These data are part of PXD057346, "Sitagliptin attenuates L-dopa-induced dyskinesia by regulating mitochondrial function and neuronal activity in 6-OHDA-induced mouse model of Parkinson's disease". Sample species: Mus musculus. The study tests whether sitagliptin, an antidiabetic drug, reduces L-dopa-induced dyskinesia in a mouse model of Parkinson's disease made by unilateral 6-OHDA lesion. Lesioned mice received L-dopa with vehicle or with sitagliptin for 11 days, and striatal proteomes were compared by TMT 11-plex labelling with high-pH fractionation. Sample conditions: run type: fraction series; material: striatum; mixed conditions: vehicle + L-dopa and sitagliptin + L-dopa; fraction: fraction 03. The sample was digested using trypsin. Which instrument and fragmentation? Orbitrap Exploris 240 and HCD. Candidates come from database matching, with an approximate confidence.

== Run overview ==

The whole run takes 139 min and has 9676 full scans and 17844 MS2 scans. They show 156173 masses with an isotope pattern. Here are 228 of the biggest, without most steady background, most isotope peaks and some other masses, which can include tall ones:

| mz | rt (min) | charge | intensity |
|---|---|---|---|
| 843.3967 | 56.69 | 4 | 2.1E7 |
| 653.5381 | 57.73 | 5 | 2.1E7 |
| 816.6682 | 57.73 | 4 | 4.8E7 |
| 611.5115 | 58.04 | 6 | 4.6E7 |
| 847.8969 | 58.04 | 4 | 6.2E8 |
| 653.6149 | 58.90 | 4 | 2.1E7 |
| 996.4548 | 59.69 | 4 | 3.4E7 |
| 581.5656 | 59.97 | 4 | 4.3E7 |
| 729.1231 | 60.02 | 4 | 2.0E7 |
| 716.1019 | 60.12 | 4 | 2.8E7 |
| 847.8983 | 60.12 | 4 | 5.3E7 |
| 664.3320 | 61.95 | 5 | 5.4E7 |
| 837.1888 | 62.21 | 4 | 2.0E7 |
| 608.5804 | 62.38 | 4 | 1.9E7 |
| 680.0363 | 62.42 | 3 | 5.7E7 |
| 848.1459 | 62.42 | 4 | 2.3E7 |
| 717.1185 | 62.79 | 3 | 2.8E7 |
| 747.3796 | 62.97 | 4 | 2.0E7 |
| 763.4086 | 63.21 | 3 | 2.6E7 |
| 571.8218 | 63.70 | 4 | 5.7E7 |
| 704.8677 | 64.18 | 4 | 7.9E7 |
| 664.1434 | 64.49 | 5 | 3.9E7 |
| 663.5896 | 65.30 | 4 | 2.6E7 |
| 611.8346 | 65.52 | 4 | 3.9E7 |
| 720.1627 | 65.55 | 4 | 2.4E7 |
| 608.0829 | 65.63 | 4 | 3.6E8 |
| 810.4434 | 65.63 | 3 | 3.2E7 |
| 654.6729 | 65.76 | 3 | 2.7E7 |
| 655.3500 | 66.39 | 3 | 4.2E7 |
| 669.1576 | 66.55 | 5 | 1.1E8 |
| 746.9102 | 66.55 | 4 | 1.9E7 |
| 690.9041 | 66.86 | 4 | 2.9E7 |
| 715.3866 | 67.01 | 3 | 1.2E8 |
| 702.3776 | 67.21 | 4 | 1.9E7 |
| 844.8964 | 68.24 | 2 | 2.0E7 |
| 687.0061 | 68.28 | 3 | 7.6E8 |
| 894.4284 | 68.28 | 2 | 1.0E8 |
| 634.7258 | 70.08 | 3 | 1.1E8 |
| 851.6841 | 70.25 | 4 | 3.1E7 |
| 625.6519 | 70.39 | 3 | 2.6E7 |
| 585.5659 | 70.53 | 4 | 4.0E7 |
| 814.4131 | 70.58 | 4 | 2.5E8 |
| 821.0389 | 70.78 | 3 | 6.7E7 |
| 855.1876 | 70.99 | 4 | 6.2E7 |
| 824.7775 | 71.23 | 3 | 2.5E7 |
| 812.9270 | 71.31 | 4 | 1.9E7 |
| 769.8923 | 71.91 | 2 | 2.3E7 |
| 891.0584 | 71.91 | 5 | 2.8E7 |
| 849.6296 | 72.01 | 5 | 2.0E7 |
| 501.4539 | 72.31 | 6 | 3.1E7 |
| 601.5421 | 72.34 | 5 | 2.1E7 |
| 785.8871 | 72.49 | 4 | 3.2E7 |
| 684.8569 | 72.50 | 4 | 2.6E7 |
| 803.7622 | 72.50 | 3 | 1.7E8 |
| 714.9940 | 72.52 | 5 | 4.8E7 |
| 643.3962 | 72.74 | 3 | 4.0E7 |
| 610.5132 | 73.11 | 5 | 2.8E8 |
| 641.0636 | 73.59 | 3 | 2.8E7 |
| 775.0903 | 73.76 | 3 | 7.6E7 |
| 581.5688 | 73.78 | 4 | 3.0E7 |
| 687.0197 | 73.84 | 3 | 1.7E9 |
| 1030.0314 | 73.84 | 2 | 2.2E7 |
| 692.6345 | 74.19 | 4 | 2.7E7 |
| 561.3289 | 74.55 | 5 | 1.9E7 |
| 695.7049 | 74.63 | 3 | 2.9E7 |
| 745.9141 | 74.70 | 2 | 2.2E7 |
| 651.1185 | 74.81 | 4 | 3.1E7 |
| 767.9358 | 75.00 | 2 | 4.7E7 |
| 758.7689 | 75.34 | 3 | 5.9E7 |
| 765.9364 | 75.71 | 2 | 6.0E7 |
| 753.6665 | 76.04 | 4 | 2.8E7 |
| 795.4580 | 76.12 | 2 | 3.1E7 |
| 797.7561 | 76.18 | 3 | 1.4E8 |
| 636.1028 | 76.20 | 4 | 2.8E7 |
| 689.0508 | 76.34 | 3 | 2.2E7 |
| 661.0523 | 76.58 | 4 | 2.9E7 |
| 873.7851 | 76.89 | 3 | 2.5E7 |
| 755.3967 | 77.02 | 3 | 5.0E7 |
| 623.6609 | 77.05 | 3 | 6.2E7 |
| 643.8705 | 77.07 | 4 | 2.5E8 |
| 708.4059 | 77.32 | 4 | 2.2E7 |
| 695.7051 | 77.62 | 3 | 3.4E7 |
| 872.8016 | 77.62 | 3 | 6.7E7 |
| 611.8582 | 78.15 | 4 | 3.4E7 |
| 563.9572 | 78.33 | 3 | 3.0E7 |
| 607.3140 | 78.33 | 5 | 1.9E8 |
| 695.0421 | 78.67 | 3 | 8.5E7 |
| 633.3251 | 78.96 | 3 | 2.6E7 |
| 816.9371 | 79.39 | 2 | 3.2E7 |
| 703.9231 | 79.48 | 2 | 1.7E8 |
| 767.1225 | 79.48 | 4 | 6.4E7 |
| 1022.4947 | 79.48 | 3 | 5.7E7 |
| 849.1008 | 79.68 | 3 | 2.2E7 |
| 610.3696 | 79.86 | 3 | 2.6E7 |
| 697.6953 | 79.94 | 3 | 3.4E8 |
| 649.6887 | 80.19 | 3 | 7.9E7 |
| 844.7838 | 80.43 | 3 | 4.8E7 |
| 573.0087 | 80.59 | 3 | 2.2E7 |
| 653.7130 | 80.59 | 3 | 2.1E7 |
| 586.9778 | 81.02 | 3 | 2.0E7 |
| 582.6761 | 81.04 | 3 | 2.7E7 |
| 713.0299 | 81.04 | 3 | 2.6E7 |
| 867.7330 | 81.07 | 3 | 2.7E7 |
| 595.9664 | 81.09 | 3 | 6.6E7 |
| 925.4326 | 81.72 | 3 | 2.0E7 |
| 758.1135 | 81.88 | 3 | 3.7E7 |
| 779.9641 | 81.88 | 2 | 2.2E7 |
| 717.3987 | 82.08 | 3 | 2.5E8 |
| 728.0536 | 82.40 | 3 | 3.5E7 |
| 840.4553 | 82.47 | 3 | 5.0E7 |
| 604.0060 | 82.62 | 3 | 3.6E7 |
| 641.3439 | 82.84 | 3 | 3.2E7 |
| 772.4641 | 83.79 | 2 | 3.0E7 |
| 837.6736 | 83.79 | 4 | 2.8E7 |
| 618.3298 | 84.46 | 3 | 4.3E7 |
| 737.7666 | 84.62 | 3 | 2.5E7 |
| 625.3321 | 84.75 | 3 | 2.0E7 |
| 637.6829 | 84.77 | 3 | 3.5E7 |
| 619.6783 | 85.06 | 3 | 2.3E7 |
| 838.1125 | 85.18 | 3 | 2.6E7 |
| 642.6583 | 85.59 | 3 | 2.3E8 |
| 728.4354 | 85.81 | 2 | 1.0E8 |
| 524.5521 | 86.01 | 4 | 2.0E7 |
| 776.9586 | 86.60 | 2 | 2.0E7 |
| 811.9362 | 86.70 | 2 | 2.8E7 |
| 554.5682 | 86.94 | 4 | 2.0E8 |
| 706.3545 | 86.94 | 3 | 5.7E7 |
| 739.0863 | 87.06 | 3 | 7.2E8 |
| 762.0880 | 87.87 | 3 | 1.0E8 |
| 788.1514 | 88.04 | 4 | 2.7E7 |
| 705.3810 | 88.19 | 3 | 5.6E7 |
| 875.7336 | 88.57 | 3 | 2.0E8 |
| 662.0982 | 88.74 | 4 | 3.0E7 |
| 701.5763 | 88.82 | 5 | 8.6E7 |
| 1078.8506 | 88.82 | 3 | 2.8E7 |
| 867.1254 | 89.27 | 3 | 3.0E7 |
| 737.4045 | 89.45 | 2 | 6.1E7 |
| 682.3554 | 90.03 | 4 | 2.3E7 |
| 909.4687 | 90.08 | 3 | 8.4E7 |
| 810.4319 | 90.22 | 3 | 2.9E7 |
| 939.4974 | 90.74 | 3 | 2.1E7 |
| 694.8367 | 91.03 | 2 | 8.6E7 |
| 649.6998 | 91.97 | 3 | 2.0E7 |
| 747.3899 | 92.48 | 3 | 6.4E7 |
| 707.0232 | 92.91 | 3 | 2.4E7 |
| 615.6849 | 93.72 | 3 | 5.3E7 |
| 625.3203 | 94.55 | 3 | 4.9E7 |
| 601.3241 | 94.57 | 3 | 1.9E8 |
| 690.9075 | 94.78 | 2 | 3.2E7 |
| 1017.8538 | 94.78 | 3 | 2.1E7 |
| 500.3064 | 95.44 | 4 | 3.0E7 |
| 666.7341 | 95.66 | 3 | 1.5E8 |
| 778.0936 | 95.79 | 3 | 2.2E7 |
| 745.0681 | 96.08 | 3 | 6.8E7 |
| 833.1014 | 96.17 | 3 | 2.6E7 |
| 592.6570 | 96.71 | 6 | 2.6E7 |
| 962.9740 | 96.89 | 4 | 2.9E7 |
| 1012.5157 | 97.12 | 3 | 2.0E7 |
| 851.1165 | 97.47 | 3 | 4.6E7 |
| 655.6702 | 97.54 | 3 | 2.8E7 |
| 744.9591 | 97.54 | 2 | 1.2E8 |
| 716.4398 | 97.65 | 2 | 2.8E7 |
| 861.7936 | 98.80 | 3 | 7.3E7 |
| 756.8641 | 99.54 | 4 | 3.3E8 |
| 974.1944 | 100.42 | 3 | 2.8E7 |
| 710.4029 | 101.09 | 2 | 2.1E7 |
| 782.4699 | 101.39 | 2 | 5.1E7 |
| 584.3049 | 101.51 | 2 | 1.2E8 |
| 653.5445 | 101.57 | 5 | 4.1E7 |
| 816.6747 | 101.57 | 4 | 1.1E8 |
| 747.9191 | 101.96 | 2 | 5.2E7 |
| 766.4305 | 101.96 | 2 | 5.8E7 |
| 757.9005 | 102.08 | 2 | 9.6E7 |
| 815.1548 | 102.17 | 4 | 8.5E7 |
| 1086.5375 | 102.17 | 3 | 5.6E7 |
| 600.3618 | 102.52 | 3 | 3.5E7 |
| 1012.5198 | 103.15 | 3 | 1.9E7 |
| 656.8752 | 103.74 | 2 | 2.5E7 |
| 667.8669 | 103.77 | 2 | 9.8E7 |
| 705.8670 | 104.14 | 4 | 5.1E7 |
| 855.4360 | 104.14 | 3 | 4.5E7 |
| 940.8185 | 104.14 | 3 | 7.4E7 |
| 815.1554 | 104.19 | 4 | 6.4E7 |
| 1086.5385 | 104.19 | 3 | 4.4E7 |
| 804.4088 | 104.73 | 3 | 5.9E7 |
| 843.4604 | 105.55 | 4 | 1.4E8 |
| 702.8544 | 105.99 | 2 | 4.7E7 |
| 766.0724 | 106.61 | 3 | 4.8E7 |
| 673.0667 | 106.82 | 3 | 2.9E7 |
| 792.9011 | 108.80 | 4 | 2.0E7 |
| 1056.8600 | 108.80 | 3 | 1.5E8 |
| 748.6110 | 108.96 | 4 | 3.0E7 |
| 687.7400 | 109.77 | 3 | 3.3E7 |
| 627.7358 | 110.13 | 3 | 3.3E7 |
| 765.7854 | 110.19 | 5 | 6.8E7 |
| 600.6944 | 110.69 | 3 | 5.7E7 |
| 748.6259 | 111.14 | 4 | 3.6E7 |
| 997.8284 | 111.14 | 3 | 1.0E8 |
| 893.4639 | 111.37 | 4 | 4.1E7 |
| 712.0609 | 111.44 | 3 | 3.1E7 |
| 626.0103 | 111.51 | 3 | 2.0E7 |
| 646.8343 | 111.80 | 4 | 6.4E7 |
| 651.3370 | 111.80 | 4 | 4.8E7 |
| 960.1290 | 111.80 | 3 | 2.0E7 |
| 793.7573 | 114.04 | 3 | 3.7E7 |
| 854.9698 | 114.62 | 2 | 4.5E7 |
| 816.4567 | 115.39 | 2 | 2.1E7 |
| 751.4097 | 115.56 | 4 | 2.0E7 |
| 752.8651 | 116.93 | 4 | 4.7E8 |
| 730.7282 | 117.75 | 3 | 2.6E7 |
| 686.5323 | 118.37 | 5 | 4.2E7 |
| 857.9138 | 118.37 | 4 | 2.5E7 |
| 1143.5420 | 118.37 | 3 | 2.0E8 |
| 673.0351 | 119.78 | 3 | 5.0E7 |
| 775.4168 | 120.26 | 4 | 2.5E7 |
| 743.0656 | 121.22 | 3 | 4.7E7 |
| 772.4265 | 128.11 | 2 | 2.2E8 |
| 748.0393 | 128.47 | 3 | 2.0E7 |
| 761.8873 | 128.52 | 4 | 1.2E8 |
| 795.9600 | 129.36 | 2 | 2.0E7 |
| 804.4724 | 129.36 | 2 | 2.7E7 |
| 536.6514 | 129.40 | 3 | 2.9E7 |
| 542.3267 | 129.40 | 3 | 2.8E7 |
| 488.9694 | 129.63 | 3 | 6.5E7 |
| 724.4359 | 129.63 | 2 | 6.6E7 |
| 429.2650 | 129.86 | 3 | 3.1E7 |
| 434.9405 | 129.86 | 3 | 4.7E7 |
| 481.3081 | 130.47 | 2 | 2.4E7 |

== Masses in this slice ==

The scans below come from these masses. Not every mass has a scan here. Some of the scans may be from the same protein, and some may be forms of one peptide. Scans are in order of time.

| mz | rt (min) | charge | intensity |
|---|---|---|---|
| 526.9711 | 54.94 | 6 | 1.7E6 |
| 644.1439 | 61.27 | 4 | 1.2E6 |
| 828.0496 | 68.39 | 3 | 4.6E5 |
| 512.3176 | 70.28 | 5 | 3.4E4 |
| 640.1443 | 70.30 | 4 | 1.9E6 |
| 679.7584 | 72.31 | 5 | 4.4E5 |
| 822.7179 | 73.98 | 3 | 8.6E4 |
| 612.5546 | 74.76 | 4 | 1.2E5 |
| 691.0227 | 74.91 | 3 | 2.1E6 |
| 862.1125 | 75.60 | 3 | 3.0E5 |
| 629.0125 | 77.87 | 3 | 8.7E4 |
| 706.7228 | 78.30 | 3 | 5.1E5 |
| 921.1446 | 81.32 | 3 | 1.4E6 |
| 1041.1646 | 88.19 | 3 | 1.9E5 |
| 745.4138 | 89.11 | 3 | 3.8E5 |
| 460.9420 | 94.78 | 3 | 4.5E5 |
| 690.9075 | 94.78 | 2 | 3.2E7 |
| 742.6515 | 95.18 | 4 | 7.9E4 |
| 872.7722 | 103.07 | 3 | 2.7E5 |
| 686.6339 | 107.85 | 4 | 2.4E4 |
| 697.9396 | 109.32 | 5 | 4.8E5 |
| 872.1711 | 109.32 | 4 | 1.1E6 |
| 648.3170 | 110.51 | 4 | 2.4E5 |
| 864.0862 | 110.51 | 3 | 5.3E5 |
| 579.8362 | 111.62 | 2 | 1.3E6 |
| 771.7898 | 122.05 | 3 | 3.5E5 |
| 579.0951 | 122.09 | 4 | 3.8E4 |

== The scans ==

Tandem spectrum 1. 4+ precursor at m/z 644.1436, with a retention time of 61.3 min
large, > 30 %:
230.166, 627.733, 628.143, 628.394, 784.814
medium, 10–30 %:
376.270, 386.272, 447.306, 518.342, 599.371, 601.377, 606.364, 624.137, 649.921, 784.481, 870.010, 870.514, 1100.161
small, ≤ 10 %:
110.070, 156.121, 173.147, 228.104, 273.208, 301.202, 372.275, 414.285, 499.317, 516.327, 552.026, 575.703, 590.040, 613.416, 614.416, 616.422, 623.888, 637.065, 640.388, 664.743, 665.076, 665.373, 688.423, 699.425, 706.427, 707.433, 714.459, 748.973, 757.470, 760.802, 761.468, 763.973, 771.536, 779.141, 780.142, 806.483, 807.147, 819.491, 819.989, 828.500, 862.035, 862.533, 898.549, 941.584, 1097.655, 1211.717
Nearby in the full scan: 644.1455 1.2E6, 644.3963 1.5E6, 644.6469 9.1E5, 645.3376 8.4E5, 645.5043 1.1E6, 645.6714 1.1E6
What it could be:
1. [TMT6plex]-ALK[TMT6plex]PEVDK[TMT6plex]LNIM[Oxidation]AAK[TMT6plex] (near certain)
Protein: Catenin alpha-1 (Ctnna1, P26231)
Assignments: 230.166 (intact tag) | 273.208 (a1+) | 301.202 (b1+) | 376.270 (y1+) | 386.272 (b3++) | 414.285 (b2+) | 447.306 (y2+) | 499.317 (b5++) | 518.342 (y3+) | 599.371 (b10+++) | 601.377 (y4-CH4SO+) | 606.364 (b7++) | 628.143 (p-CH4SO++++) | 628.394 (p-CH4SO++++ iso1) | 637.065 (b11+++) | 665.373 (y4+) | 714.459 (y5-CH4SO+) | 771.536 (b3+) | 828.500 (y6-CH4SO+) | 898.549 (b10++) | 941.584 (y7-CH4SO+) | 1211.717 (b7+)

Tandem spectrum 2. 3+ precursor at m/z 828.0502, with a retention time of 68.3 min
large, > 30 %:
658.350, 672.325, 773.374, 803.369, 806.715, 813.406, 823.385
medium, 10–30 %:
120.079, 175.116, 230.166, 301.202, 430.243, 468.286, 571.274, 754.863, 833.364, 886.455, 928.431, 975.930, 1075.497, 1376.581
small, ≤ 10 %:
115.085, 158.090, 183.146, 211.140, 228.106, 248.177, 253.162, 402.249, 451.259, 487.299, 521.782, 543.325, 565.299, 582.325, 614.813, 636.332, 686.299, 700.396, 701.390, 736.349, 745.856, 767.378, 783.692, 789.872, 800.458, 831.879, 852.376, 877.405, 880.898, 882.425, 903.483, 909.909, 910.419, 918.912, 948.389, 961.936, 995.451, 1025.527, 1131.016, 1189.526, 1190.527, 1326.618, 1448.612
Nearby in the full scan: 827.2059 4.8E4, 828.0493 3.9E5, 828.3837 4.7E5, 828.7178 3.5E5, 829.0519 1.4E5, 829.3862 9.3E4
What it could be:
1. [TMT6plex]-AELDDLRGEDFN[Deamidated]GSSNPLM[Oxidation]R (very likely)
Protein: Microtubule cross-linking factor 3 (Mtcl3, Q6NZL0)
Assignments: 120.079 (imm F) | 158.090 (y1-NH3+) | 175.116 (y1+) | 183.146 (int(PL-CO)) | 211.140 (int(PL)) | 230.166 (intact tag) | 301.202 (b1+) | 402.249 (a2+) | 430.243 (b2+) | 468.286 (y4-CH4SO+) | 521.782 (b7++) | 543.325 (b3+) | 582.325 (y5-CH4SO+) | 614.813 (b9++) | 658.350 (b4+) | 672.325 (b10++) | 745.856 (b11++) | 773.374 (b5+) | 803.369 (b12++) | 806.715 (p-CH4SO+++) | 813.406 (y8-CH4SO+) | 831.879 (b13++) | 877.405 (y8+) | 886.455 (b6+) | 909.909 (b15-H2O++) | 910.419 (b15-H2O++ iso1) | 918.912 (b15++) | 928.431 (y9-CH4SO+) | 975.930 (b16++) | 1025.527 (b7-NH3+) | 1075.497 (y10-CH4SO+) | 1190.527 (y11-CH4SO+) | 1326.618 (b10-NH3+) | 1376.581 (y13-CH4SO+)

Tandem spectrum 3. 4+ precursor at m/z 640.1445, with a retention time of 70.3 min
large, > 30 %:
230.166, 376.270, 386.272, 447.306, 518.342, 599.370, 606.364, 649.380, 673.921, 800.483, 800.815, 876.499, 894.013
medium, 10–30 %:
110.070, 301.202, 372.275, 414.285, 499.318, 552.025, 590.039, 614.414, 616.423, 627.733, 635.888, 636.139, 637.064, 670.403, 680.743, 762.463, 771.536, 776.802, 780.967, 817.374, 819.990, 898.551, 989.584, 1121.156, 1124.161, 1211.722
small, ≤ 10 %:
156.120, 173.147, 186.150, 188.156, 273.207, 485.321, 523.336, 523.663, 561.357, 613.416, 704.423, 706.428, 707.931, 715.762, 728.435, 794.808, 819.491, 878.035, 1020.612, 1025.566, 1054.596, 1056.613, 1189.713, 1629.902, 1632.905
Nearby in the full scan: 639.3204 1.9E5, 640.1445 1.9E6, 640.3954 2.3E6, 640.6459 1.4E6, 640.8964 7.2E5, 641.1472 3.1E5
Compared with scan 1, this peptide measures about 16.00 Da lighter. Shared peaks include scan 1's b7+, b7++, b10++, b10+++, b11+++, y1+, y2+ and y3+. Shifted by that mass: that scan's y4+ to 649.380.
What it could be:
1. [TMT6plex]-ALK[TMT6plex]PEVDK[TMT6plex]LNIMAAK[TMT6plex] (near certain)
Protein: Catenin alpha-1 (Ctnna1, P26231)
Assignments: 230.166 (intact tag) | 273.207 (a1+) | 301.202 (b1+) | 376.270 (y1+) | 386.272 (b3++) | 414.285 (b2+) | 447.306 (y2+) | 499.318 (b5++) | 518.342 (y3+) | 523.663 (b8+++) | 561.357 (b9+++) | 599.370 (b10+++) | 606.364 (b7++) | 635.888 (p-NH3++++) | 636.139 (p-NH3++++ iso1) | 637.064 (b11+++) | 649.380 (y4+) | 673.921 (y8++) | 680.743 (b12+++) | 704.423 (b13+++) | 762.463 (y5+) | 771.536 (b3+) | 780.967 (y10++) | 876.499 (y6+) | 894.013 (y12++) | 898.551 (b10++) | 989.584 (y7+) | 1020.612 (b12++) | 1211.722 (b7+)

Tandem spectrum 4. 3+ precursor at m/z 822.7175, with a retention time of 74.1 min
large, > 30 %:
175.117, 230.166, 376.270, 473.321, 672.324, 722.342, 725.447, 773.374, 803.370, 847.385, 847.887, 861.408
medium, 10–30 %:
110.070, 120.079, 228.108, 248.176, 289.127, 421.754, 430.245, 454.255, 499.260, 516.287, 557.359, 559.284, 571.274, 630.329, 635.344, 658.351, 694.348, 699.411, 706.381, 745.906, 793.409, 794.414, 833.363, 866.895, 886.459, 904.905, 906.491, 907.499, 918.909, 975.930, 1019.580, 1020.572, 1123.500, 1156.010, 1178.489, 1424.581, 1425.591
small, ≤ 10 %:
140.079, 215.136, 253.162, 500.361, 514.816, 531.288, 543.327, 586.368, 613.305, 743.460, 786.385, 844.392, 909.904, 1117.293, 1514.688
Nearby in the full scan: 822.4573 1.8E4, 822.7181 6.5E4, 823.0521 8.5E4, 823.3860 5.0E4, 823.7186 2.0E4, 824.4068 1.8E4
Relative to scan 2, the neutral mass is about 16.00 Da lighter. Recurring here: that scan's b4+, b5+, b6+, b10++, b12++, b15++, b16++ and y1+. Shifted by that mass: that scan's y8+ to 861.408.
What it could be:
1. [TMT6plex]-AELDDLRGEDFN[Deamidated]GSSNPLMR (near certain)
Protein: Microtubule cross-linking factor 3 (Mtcl3, Q6NZL0)
Assignments: 120.079 (imm F) | 175.117 (y1+) | 230.166 (intact tag) | 289.127 (y2-NH3+) | 430.245 (b2+) | 499.260 (y4-NH3+) | 516.287 (y4+) | 543.327 (b3+) | 613.305 (y5-NH3+) | 630.329 (y5+) | 658.351 (b4+) | 672.324 (b10++) | 773.374 (b5+) | 786.385 (y7-H2O+) | 803.370 (b12++) | 844.392 (y8-NH3+) | 847.385 (y15++) | 847.887 (y15++ iso1) | 861.408 (y8+) | 886.459 (b6+) | 904.905 (y16++) | 909.904 (b15-H2O++) | 918.909 (b15++) | 975.930 (b16++) | 1123.500 (y10+) | 1424.581 (y13+) | 1425.591 (y13+ iso1)

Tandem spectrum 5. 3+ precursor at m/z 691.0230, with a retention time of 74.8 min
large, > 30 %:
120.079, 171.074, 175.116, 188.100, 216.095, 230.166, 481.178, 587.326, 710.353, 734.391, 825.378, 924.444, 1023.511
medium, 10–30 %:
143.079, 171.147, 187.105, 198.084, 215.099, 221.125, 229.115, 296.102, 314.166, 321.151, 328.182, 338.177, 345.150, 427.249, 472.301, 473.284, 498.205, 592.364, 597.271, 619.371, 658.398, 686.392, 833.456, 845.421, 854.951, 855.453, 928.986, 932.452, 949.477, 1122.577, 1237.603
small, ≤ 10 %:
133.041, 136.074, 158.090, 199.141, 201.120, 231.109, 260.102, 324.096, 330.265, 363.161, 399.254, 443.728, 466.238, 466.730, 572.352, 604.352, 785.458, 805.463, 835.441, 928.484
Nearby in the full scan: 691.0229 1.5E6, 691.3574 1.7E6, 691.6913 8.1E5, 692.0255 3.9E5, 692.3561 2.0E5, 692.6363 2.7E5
What it could be: no reliable match

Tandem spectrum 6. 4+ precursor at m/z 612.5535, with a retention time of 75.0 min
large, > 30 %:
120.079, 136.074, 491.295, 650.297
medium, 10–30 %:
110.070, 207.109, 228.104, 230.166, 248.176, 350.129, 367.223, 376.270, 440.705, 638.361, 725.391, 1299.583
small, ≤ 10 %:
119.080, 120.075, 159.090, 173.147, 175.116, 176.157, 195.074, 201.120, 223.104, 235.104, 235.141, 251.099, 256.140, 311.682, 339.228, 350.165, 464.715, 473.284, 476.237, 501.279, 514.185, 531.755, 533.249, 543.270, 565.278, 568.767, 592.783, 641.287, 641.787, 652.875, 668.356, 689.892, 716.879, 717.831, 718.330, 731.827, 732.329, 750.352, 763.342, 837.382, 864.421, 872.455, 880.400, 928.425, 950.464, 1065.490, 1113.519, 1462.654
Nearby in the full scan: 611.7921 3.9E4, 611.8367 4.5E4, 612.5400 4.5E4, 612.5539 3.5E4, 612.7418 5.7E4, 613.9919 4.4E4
What it could be:
1. YADLSHNRLNDYIFSFDK[TMT6plex] (near certain)
Protein: Arginine--tRNA ligase, cytoplasmic (Rars1, Q9D0I9)
Assignments: 110.070 (imm H) | 120.079 (imm F) | 136.074 (imm Y) | 201.120 (int(LS)) | 207.109 (a2+) | 230.166 (intact tag) | 235.104 (b2+) | 350.129 (b3+) | 376.270 (y1+) | 473.284 (y2-H2O+) | 491.295 (y2+) | 592.783 (b10++) | 638.361 (y3+) | 641.287 (b11-H2O++) | 641.787 (b11-NH3++) | 650.297 (b11++) | 725.391 (y4+) | 731.827 (b12++) | 732.329 (b12++ iso1) | 872.455 (y5+) | 1299.583 (b11+) | 1462.654 (b12+)

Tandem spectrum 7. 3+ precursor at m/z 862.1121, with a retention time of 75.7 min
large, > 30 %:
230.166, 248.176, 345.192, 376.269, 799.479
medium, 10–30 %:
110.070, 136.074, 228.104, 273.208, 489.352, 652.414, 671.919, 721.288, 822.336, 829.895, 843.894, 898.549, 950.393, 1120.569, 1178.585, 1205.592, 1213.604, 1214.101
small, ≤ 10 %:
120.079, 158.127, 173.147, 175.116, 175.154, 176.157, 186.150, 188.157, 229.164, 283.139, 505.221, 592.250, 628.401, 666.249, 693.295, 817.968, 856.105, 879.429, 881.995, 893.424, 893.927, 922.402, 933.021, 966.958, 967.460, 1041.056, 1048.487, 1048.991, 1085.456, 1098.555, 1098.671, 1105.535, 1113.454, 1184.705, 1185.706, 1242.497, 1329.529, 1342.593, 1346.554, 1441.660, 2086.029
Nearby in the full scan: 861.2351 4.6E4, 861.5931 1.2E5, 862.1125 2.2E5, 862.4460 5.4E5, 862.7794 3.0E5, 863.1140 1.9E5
What it could be:
1. [TMT6plex]-N[Deamidated]C[Carbamidomethyl]SETQYESK[TMT6plex]VFYLK[TMT6plex] (near certain)
Protein: 14-3-3 protein gamma (Ywhag, P61982)
Assignments: 120.079 (imm F) | 136.074 (imm Y) | 230.166 (intact tag) | 345.192 (b1+) | 376.269 (y1+) | 489.352 (y2+) | 505.221 (b2+) | 592.250 (b3+) | 628.401 (y6++) | 652.414 (y3+) | 671.919 (y7++) | 693.295 (a4+) | 721.288 (b4+) | 799.479 (y4+) | 817.968 (y9++) | 822.336 (b5+) | 843.894 (b10++) | 856.105 (p-H2O+++) | 881.995 (y10++) | 893.424 (b11++) | 893.927 (b11++ iso1) | 898.549 (y5+) | 922.402 (a6+) | 950.393 (b6+) | 966.958 (b12++) | 967.460 (b12++ iso1) | 1048.487 (b13++) | 1048.991 (b13++ iso1) | 1085.456 (a7+) | 1113.454 (b7+) | 1120.569 (y14++) | 1242.497 (b8+) | 1329.529 (b9+)

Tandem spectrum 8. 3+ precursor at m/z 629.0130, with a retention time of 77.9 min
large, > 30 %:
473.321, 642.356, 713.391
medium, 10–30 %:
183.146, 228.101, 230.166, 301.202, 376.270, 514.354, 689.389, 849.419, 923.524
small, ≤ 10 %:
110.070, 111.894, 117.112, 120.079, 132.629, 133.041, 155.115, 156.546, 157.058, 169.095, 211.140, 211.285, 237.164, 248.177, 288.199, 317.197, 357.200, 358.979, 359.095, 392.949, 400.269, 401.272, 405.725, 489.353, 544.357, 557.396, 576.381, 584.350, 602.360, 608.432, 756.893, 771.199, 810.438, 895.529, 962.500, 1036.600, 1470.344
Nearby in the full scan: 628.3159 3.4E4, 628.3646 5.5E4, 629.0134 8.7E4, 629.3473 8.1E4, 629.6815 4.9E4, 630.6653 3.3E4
What it could be:
1. [TMT6plex]-SPLDAPLLC[Carbamidomethyl]SEPK[TMT6plex] (near certain)
Protein: Sentrin-specific protease 5 (Senp5, Q6NXL6)
Assignments: 133.041 (imm C(cam)) | 169.095 (int(AP)) | 183.146 (int(PL-CO)) | 211.140 (int(PL)) | 230.166 (intact tag) | 237.164 (y2++) | 317.197 (b1+) | 376.270 (y1+) | 473.321 (y2+) | 584.350 (y3-H2O+) | 602.360 (y3+) | 642.356 (b4+) | 689.389 (y4+) | 713.391 (b5+) | 810.438 (b6+) | 849.419 (y5+) | 895.529 (a7+) | 923.524 (b7+) | 962.500 (y6+) | 1036.600 (b8+)

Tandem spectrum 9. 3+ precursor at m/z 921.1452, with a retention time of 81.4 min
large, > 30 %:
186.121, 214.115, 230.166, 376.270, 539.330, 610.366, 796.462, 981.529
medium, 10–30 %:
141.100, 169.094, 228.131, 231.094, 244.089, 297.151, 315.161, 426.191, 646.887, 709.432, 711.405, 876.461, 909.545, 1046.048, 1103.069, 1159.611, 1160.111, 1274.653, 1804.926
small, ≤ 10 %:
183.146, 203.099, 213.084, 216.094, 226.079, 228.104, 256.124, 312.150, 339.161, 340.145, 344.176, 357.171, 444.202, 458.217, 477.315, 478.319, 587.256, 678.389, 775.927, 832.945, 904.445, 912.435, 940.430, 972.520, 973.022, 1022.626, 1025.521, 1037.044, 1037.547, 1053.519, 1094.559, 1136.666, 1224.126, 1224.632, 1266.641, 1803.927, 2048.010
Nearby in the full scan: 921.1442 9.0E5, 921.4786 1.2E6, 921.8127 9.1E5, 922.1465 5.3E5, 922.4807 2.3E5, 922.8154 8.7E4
What it could be:
1. NVTELNEPLSNEERNLLSVAYK[TMT6plex] (near certain)
Protein: 14-3-3 protein gamma (Ywhag, P61982)
Assignments: 186.121 (a2+) | 203.099 (int(TE-CO)) | 213.084 (int(TE-H2O)) | 214.115 (b2+) | 216.094 (int(NE-CO)) | 226.079 (int(NE-H2O)) | 228.131 (int(LN)) | 230.166 (intact tag) | 231.094 (int(TE)) | 244.089 (int(NE)) | 297.151 (b3-H2O+) | 315.161 (b3+) | 339.161 (int(ELN-H2O)) | 344.176 (int(TEL)) | 357.171 (int(ELN)) | 376.270 (y1+) | 426.191 (b4-H2O+) | 444.202 (b4+) | 458.217 (int(TELN)) | 539.330 (y2+) | 610.366 (y3+) | 646.887 (y9++) | 709.432 (y4+) | 711.405 (y10++) | 775.927 (y11++) | 796.462 (y5+) | 832.945 (y12++) | 876.461 (y13++) | 909.545 (y6+) | 972.520 (y15-H2O++) | 973.022 (y15-NH3++) | 981.529 (y15++) | 1022.626 (y7+) | 1037.044 (y16-H2O++) | 1037.547 (y16-H2O++ iso1) | 1046.048 (y16++) | 1094.559 (y17-NH3++) | 1103.069 (y17++) | 1136.666 (y8+) | 1159.611 (y18++) | 1160.111 (y18++ iso1) | 1224.126 (y19++) | 1224.632 (y19++ iso1) | 1274.653 (y20++)

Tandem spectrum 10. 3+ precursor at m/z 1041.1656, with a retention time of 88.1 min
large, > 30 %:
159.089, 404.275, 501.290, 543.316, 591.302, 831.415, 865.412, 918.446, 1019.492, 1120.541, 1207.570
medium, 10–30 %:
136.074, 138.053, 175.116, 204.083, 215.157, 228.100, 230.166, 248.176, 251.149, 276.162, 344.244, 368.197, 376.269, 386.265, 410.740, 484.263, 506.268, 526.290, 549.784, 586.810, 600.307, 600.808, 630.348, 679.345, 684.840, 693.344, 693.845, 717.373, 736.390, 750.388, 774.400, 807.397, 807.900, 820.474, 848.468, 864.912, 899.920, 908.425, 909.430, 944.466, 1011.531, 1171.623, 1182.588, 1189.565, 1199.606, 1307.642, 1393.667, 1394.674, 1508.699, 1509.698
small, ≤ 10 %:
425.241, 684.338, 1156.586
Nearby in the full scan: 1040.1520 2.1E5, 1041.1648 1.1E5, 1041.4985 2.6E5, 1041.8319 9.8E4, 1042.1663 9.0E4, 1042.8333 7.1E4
What it could be:
1. [TMT6plex]-RDSFLYSTWLDDSVSTTSGGSSPGLTR (near certain)
Protein: Rap1 GTPase-activating protein 1 (Rap1gap, A2ALS5)
Assignments: 136.074 (imm Y) | 159.089 (imm W) | 175.116 (y1+) | 230.166 (intact tag) | 251.149 (b2++) | 276.162 (y2+) | 368.197 (b4++) | 386.265 (b1+) | 484.263 (b2-NH3+) | 501.290 (b2+) | 506.268 (b6++) | 526.290 (y5-NH3+) | 543.316 (y5+) | 549.784 (b7++) | 591.302 (b8-H2O++) | 600.307 (b8++) | 600.808 (b8++ iso1) | 630.348 (y6+) | 684.338 (b9-H2O++) | 684.840 (b9-H2O++ iso1) | 693.344 (b9++) | 717.373 (y7+) | 774.400 (y8+) | 807.397 (b11++) | 807.900 (b11++ iso1) | 820.474 (a5+) | 831.415 (y9+) | 848.468 (b5+) | 864.912 (b12++) | 865.412 (b12++ iso1) | 899.920 (b13-NH3++) | 908.425 (b13++) | 918.446 (y10+) | 1011.531 (b6+) | 1019.492 (y11+) | 1120.541 (y12+) | 1182.588 (b8-NH3+) | 1189.565 (y13-H2O+) | 1199.606 (b8+) | 1207.570 (y13+) | 1393.667 (y15+) | 1394.674 (y15+ iso1) | 1508.699 (y16+) | 1509.698 (y16+ iso1)

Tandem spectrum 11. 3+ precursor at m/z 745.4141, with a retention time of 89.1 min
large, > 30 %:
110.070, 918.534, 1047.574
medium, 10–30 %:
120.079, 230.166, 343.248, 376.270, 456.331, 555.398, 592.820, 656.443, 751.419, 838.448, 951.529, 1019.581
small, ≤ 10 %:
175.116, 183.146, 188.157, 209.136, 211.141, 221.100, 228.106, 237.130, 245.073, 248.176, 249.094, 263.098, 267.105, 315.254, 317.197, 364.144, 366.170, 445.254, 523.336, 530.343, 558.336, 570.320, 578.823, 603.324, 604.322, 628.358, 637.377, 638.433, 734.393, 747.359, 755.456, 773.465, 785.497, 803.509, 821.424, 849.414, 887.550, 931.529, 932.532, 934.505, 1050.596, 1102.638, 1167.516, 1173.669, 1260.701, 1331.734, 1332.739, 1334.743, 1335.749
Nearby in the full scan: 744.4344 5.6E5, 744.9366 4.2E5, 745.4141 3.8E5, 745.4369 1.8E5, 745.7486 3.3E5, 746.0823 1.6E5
What it could be:
1. [TMT6plex]-LIVTFDEHVISNNFK[TMT6plex] (near certain)
Protein: Rap1 GTPase-activating protein 1 (Rap1gap, A2ALS5)
Assignments: 110.070 (imm H) | 120.079 (imm F) | 209.136 (int(HV-CO)) | 230.166 (intact tag) | 237.130 (int(HV)) | 245.073 (int(DE)) | 249.094 (int(EH-H2O)) | 263.098 (int(FD)) | 267.105 (int(EH)) | 315.254 (a1+) | 343.248 (b1+) | 364.144 (int(TFD)) | 366.170 (int(EHV)) | 376.270 (y1+) | 456.331 (b2+) | 523.336 (y2+) | 555.398 (b3+) | 592.820 (b8++) | 637.377 (y3+) | 638.433 (b4-H2O+) | 656.443 (b4+) | 734.393 (y4-NH3+) | 751.419 (y4+) | 785.497 (b5-H2O+) | 803.509 (b5+) | 821.424 (y5-NH3+) | 838.448 (y5+) | 918.534 (b6+) | 934.505 (y6-NH3+) | 951.529 (y6+) | 1019.581 (a7+) | 1047.574 (b7+) | 1050.596 (y7+)

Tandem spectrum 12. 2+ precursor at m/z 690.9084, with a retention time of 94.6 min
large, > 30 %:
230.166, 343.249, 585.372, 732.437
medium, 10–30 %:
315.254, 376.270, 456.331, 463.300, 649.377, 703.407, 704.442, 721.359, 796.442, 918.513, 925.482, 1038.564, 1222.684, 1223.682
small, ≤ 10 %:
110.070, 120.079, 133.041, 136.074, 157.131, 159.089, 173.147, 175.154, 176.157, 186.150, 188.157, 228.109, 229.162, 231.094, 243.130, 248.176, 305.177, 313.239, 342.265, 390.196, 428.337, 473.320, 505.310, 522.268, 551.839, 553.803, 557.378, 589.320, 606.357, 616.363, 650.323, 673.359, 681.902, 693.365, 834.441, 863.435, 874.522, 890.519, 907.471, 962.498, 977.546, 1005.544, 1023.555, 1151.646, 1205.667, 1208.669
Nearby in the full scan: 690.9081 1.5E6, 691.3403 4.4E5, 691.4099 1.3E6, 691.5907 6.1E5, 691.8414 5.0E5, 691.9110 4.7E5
What it could be:
1. [TMT6plex]-ILEFWSK[TMT6plex] (near certain)
Protein: Isoleucine--tRNA ligase, cytoplasmic (Iars1, Q8BU30)
Assignments: 120.079 (imm F) | 159.089 (imm W) | 230.166 (intact tag) | 243.130 (int(LE)) | 315.254 (a1+) | 343.249 (b1+) | 376.270 (y1+) | 390.196 (int(LEF)) | 428.337 (a2+) | 456.331 (b2+) | 463.300 (y2+) | 557.378 (a3+) | 585.372 (b3+) | 649.377 (y3+) | 681.902 (p-H2O++) | 704.442 (a4+) | 732.437 (b4+) | 796.442 (y4+) | 890.519 (a5+) | 907.471 (y5-H2O+) | 918.513 (b5+) | 925.482 (y5+) | 977.546 (a6+) | 1005.544 (b6+) | 1038.564 (y6+)

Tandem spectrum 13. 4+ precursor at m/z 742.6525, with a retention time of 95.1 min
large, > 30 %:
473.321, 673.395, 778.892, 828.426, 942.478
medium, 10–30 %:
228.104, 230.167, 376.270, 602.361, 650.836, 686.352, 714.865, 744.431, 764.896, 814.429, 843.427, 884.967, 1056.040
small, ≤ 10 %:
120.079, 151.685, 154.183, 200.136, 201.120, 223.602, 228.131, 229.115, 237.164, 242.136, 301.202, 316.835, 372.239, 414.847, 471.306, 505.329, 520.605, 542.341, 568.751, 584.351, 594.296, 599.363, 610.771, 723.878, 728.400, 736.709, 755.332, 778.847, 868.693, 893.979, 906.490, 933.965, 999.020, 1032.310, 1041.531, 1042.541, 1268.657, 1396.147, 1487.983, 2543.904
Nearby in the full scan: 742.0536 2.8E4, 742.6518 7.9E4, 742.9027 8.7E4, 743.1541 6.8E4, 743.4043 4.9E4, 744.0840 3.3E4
What it could be:
1. [TMT6plex]-AAVAGEDGRMIAGQVLDINLAAEPK[TMT6plex] (near certain)
Protein: Heterogeneous nuclear ribonucleoproteins C1/C2 (Hnrnpc, Q9Z204)
Assignments: 200.136 (int(QV-CO)) | 201.120 (int(LD-CO)) | 228.131 (int(QV)) | 229.115 (int(LD)) | 230.167 (intact tag) | 237.164 (y2++) | 301.202 (b1+) | 372.239 (b2+) | 376.270 (y1+) | 471.306 (b3+) | 473.321 (y2+) | 542.341 (b4+) | 584.351 (y3-H2O+) | 594.296 (b10++) | 599.363 (b5+) | 602.361 (y3+) | 650.836 (b11++) | 673.395 (y4+) | 686.352 (b12++) | 714.865 (b13++) | 728.400 (b6+) | 744.431 (y5+) | 778.892 (b14++) | 828.426 (b15++) | 843.427 (b7+) | 884.967 (b16++) | 933.965 (b17-NH3++) | 942.478 (b17++) | 999.020 (b18++) | 1056.040 (b19++)

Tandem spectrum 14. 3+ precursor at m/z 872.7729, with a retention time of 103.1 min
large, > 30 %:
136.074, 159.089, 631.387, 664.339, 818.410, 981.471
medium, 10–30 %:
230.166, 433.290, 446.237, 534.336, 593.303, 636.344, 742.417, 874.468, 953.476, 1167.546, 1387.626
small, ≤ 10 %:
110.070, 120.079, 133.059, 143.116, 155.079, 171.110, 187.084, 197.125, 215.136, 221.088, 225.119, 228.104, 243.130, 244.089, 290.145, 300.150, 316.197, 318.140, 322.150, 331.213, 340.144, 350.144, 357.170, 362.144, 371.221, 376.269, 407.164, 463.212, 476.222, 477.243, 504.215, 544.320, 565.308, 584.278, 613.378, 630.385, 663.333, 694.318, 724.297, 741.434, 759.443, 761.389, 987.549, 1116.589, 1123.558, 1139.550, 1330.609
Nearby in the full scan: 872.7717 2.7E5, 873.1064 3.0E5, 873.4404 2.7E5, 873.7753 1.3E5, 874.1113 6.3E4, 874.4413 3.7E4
What it could be:
1. [TMT6plex]-TDFAPGYWYGIELDQPTGK[TMT6plex] (near certain)
Protein: CAP-Gly domain-containing linker protein 3 (Clip3, B9EHT4)
Assignments: 120.079 (imm F) | 136.074 (imm Y) | 143.116 (int(GI-CO)) | 155.079 (int(PG)) | 159.089 (imm W) | 171.110 (int(GI)) | 215.136 (int(IE-CO)) | 221.088 (int(GY)) | 225.119 (int(IE-H2O)) | 230.166 (intact tag) | 243.130 (int(IE)) | 244.089 (int(DQ)) | 300.150 (int(GIE)) | 316.197 (y4++) | 318.140 (int(PGY)) | 322.150 (int(YW-CO)) | 331.213 (b1+) | 350.144 (int(YW)) | 357.170 (int(LDQ)) | 371.221 (y5-H2O++) | 376.269 (y1+) | 407.164 (int(GYW)) | 433.290 (y2+) | 446.237 (b2+) | 463.212 (int(YGIE)) | 504.215 (int(PGYW)) | 534.336 (y3+) | 565.308 (a3+) | 593.303 (b3+) | 613.378 (y4-H2O+) | 631.387 (y4+) | 636.344 (a4+) | 664.339 (b4+) | 724.297 (int(PGYWYG)) | 741.434 (y5-H2O+) | 742.417 (y5-NH3+) | 759.443 (y5+) | 761.389 (b5+) | 818.410 (b6+) | 874.468 (y6+) | 953.476 (a7+) | 981.471 (b7+) | 987.549 (y7+) | 1116.589 (y8+) | 1139.550 (a8+) | 1167.546 (b8+) | 1330.609 (b9+) | 1387.626 (b10+)

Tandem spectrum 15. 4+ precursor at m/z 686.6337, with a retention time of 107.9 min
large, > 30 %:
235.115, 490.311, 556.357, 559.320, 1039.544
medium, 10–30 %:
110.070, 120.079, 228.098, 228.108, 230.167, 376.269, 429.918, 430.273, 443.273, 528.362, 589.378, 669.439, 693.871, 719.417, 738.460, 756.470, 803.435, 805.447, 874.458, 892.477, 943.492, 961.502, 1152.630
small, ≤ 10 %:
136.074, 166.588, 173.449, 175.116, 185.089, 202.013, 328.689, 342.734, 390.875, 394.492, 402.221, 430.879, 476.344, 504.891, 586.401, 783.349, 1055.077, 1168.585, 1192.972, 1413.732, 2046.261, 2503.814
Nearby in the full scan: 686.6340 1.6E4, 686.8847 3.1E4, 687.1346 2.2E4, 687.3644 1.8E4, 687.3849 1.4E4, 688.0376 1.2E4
What it could be:
1. [TMT6plex]-TVEPFASVIALPHLFSSEVNK[TMT6plex] (near certain)
Protein: Large ribosomal subunit protein uL1m (Mrpl1, Q99N96)
Assignments: 110.070 (imm H) | 120.079 (imm F) | 230.167 (intact tag) | 235.115 (int(PH)) | 376.269 (y1+) | 490.311 (y2+) | 559.320 (b3+) | 589.378 (y3+) | 693.871 (y10++) | 803.435 (b5+) | 805.447 (y5+) | 892.477 (y6+) | 943.492 (b7-H2O+) | 961.502 (b7+) | 1039.544 (y7+) | 1152.630 (y8+)

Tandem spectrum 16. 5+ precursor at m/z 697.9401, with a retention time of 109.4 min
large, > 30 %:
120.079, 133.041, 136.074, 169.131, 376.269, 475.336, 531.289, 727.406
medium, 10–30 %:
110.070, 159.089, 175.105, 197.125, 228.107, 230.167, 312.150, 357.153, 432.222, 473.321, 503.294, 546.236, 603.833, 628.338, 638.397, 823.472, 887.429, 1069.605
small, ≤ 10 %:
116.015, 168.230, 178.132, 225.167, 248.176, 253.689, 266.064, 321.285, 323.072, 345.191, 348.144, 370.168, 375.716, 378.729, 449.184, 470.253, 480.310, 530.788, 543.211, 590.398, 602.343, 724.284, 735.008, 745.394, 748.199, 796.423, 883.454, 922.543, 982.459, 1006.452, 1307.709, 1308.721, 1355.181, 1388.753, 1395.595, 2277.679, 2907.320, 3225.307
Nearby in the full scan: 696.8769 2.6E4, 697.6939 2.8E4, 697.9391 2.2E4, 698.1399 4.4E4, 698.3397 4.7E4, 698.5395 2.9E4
What it could be:
1. [TMT6plex]-DSVPVC[Carbamidomethyl]PVDASGC[Carbamidomethyl]FTEEVTHFVGQYVK[TMT6plex] (near certain)
Protein: Isoleucine--tRNA ligase, cytoplasmic (Iars1, Q8BU30)
Assignments: 110.070 (imm H) | 120.079 (imm F) | 133.041 (imm C(cam)) | 136.074 (imm Y) | 169.131 (int(VP-CO)) | 197.125 (int(VP)) | 230.167 (intact tag) | 312.150 (int(PVD)) | 345.191 (b1+) | 357.153 (int(PVC[Carbamidomethyl])) | 376.269 (y1+) | 432.222 (b2+) | 475.336 (y2+) | 503.294 (a3+) | 531.289 (b3+) | 603.833 (y8++) | 628.338 (b4+) | 638.397 (y3+) | 727.406 (b5+) | 823.472 (y5+) | 883.454 (y13++) | 887.429 (b6+) | 922.543 (y6+) | 1069.605 (y7+) | 1307.709 (y9+) | 1308.721 (y9+ iso1) | 1388.753 (y10-H2O+)

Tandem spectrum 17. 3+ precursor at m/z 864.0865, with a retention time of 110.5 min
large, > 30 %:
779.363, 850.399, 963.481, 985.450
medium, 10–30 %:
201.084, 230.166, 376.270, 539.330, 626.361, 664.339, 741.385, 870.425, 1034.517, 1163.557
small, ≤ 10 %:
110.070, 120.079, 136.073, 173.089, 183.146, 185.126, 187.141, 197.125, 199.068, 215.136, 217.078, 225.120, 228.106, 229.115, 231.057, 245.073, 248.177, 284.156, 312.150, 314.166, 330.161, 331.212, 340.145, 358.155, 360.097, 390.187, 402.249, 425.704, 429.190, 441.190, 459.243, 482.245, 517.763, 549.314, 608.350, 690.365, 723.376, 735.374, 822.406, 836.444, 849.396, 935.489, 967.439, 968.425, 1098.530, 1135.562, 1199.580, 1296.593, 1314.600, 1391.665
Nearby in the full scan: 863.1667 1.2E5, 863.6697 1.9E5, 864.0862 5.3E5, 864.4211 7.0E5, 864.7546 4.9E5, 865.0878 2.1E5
What it could be:
1. [TMT6plex]-TAFDDAIAELDTLN[Deamidated]EDSYK[TMT6plex] (near certain)
Protein: 14-3-3 protein gamma (Ywhag, P61982)
Assignments: 120.079 (imm F) | 136.073 (imm Y) | 173.089 (int(AE-CO)) | 185.126 (int(AI)) | 187.141 (int(TL-CO)) | 197.125 (int(TL-H2O)) | 199.068 (int(DT-H2O)) | 201.084 (int(AE)) | 215.136 (int(TL)) | 217.078 (int(DT)) | 229.115 (int(LD)) | 230.166 (intact tag) | 231.057 (int(DD)) | 245.073 (int(N[Deamidated]E)) | 312.150 (int(LDT-H2O)) | 314.166 (int(IAE)) | 330.161 (int(LDT)) | 331.212 (b1+) | 340.145 (int(ELD-H2O)) | 358.155 (int(ELD)) | 360.097 (int(N[Deamidated]ED)) | 376.270 (y1+) | 402.249 (b2+) | 429.190 (int(AELD)) | 539.330 (y2+) | 549.314 (b3+) | 608.350 (y3-H2O+) | 626.361 (y3+) | 664.339 (b4+) | 723.376 (y4-H2O+) | 741.385 (y4+) | 779.363 (b5+) | 822.406 (a6+) | 850.399 (b6+) | 870.425 (y5+) | 935.489 (a7+) | 963.481 (b7+) | 967.439 (y6-H2O+) | 968.425 (y6-NH3+) | 985.450 (y6+) | 1034.517 (b8+) | 1098.530 (y7+) | 1135.562 (a9+) | 1163.557 (b9+) | 1199.580 (y8+) | 1296.593 (y9-H2O+) | 1314.600 (y9+) | 1391.665 (b11+)

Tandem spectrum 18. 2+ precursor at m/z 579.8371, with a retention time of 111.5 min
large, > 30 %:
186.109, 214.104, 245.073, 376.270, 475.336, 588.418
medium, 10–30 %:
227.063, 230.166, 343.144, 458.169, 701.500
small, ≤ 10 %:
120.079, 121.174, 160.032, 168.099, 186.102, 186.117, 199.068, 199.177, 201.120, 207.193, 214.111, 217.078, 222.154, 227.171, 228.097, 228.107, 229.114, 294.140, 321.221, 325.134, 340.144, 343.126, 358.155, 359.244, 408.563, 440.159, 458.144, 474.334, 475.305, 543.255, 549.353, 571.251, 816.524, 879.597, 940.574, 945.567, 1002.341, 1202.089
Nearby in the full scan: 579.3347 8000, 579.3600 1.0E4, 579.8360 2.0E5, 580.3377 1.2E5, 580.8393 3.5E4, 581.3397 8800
What it could be: no confident match

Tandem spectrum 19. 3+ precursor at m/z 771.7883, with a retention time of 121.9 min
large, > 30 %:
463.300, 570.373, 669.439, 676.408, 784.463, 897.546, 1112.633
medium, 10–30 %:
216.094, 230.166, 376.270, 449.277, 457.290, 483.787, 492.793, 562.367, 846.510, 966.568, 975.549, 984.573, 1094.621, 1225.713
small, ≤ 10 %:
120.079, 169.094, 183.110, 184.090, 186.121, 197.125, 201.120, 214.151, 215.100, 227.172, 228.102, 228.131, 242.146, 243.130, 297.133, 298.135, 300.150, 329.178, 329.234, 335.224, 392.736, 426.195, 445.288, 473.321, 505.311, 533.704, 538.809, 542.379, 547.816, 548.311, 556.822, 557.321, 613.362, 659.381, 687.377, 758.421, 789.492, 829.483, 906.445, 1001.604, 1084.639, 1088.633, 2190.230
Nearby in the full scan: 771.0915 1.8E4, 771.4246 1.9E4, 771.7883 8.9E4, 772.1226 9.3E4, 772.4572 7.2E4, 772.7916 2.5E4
What it could be:
1. [TMT6plex]-VQIVDLSQILEGINVSK[TMT6plex] (near certain)
Protein: Pecanex-like protein 1 (Pcnx1, Q9QYC1)
Assignments: 183.110 (int(LS-H2O)) | 201.120 (int(LS)) | 214.151 (int(QI-CO)) | 215.100 (int(VD)) | 216.094 (int(SQ)) | 227.172 (int(IL)) | 228.131 (int(IN)) | 230.166 (intact tag) | 242.146 (int(QI)) | 243.130 (int(LE)) | 300.150 (int(LEG)) | 329.178 (int(LSQ)) | 329.234 (b1+) | 376.270 (y1+) | 445.288 (y2-H2O+) | 457.290 (b2+) | 463.300 (y2+) | 542.379 (a3+) | 562.367 (y3+) | 570.373 (b3+) | 659.381 (y4-NH3+) | 669.439 (b4+) | 676.408 (y4+) | 784.463 (b5+) | 789.492 (y5+) | 829.483 (y6-NH3+) | 846.510 (y6+) | 897.546 (b6+) | 966.568 (b7-H2O+) | 975.549 (y7+) | 984.573 (b7+) | 1084.639 (a8+) | 1088.633 (y8+) | 1094.621 (b8-H2O+) | 1112.633 (b8+) | 1225.713 (b9+)

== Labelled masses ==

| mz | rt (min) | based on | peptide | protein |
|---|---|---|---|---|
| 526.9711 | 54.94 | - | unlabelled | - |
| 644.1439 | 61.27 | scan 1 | [TMT6plex]-ALK[TMT6plex]PEVDK[TMT6plex]LNIM[Oxidation]AAK[TMT6plex] | Ctnna1 |
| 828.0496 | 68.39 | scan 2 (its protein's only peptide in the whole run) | [TMT6plex]-AELDDLRGEDFN[Deamidated]GSSNPLM[Oxidation]R | Mtcl3 (rests on one peptide) |
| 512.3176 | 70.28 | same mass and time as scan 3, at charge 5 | [TMT6plex]-ALK[TMT6plex]PEVDK[TMT6plex]LNIMAAK[TMT6plex] | Ctnna1 |
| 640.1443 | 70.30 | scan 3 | [TMT6plex]-ALK[TMT6plex]PEVDK[TMT6plex]LNIMAAK[TMT6plex] | Ctnna1 |
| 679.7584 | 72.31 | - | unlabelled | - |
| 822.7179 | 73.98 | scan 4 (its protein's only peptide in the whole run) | [TMT6plex]-AELDDLRGEDFN[Deamidated]GSSNPLMR | Mtcl3 (rests on one peptide) |
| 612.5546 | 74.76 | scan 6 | YADLSHNRLNDYIFSFDK[TMT6plex] | Rars1 |
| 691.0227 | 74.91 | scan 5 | unlabelled | - |
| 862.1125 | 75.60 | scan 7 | [TMT6plex]-N[Deamidated]C[Carbamidomethyl]SETQYESK[TMT6plex]VFYLK[TMT6plex] | Ywhag |
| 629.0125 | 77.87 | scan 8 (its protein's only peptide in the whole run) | [TMT6plex]-SPLDAPLLC[Carbamidomethyl]SEPK[TMT6plex] | Senp5 (rests on one peptide) |
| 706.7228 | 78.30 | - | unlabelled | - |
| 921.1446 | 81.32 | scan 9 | NVTELNEPLSNEERNLLSVAYK[TMT6plex] | Ywhag |
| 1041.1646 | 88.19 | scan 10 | [TMT6plex]-RDSFLYSTWLDDSVSTTSGGSSPGLTR | Rap1gap |
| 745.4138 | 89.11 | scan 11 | [TMT6plex]-LIVTFDEHVISNNFK[TMT6plex] | Rap1gap |
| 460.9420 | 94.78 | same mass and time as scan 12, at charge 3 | [TMT6plex]-ILEFWSK[TMT6plex] | Iars1 |
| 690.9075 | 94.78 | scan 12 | [TMT6plex]-ILEFWSK[TMT6plex] | Iars1 |
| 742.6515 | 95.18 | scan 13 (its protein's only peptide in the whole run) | [TMT6plex]-AAVAGEDGRMIAGQVLDINLAAEPK[TMT6plex] | Hnrnpc (rests on one peptide) |
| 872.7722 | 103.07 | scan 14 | [TMT6plex]-TDFAPGYWYGIELDQPTGK[TMT6plex] | Clip3 |
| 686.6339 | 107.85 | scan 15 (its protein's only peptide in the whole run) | [TMT6plex]-TVEPFASVIALPHLFSSEVNK[TMT6plex] | Mrpl1 (rests on one peptide) |
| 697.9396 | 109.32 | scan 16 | [TMT6plex]-DSVPVC[Carbamidomethyl]PVDASGC[Carbamidomethyl]FTEEVTHFVGQYVK[TMT6plex] | Iars1 |
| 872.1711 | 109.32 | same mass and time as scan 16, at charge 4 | [TMT6plex]-DSVPVC[Carbamidomethyl]PVDASGC[Carbamidomethyl]FTEEVTHFVGQYVK[TMT6plex] | Iars1 |
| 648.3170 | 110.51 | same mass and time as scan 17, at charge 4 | [TMT6plex]-TAFDDAIAELDTLN[Deamidated]EDSYK[TMT6plex] | Ywhag |
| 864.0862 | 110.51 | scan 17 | [TMT6plex]-TAFDDAIAELDTLN[Deamidated]EDSYK[TMT6plex] | Ywhag |
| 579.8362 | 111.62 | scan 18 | unlabelled | - |
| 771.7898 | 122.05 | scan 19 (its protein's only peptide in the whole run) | [TMT6plex]-VQIVDLSQILEGINVSK[TMT6plex] | Pcnx1 (rests on one peptide) |
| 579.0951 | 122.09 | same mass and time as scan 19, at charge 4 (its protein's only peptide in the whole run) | [TMT6plex]-VQIVDLSQILEGINVSK[TMT6plex] | Pcnx1 (rests on one peptide) |

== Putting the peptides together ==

- Scans 7, 9 and 17: 3 peptides of 14-3-3 protein gamma (Ywhag, P61982). These scans cover residues 29-50, 111-125 and 199-217 of its 247 residues.
- Scans 10 and 11: 2 peptides of Rap1 GTPase-activating protein 1 (Rap1gap, A2ALS5). These scans cover residues 180-194 and 604-630 of its 663 residues.
- Scans 12 and 16: 2 peptides of Isoleucine--tRNA ligase, cytoplasmic (Iars1, Q8BU30). These scans cover residues 18-24 and 345-371 of its 1262 residues.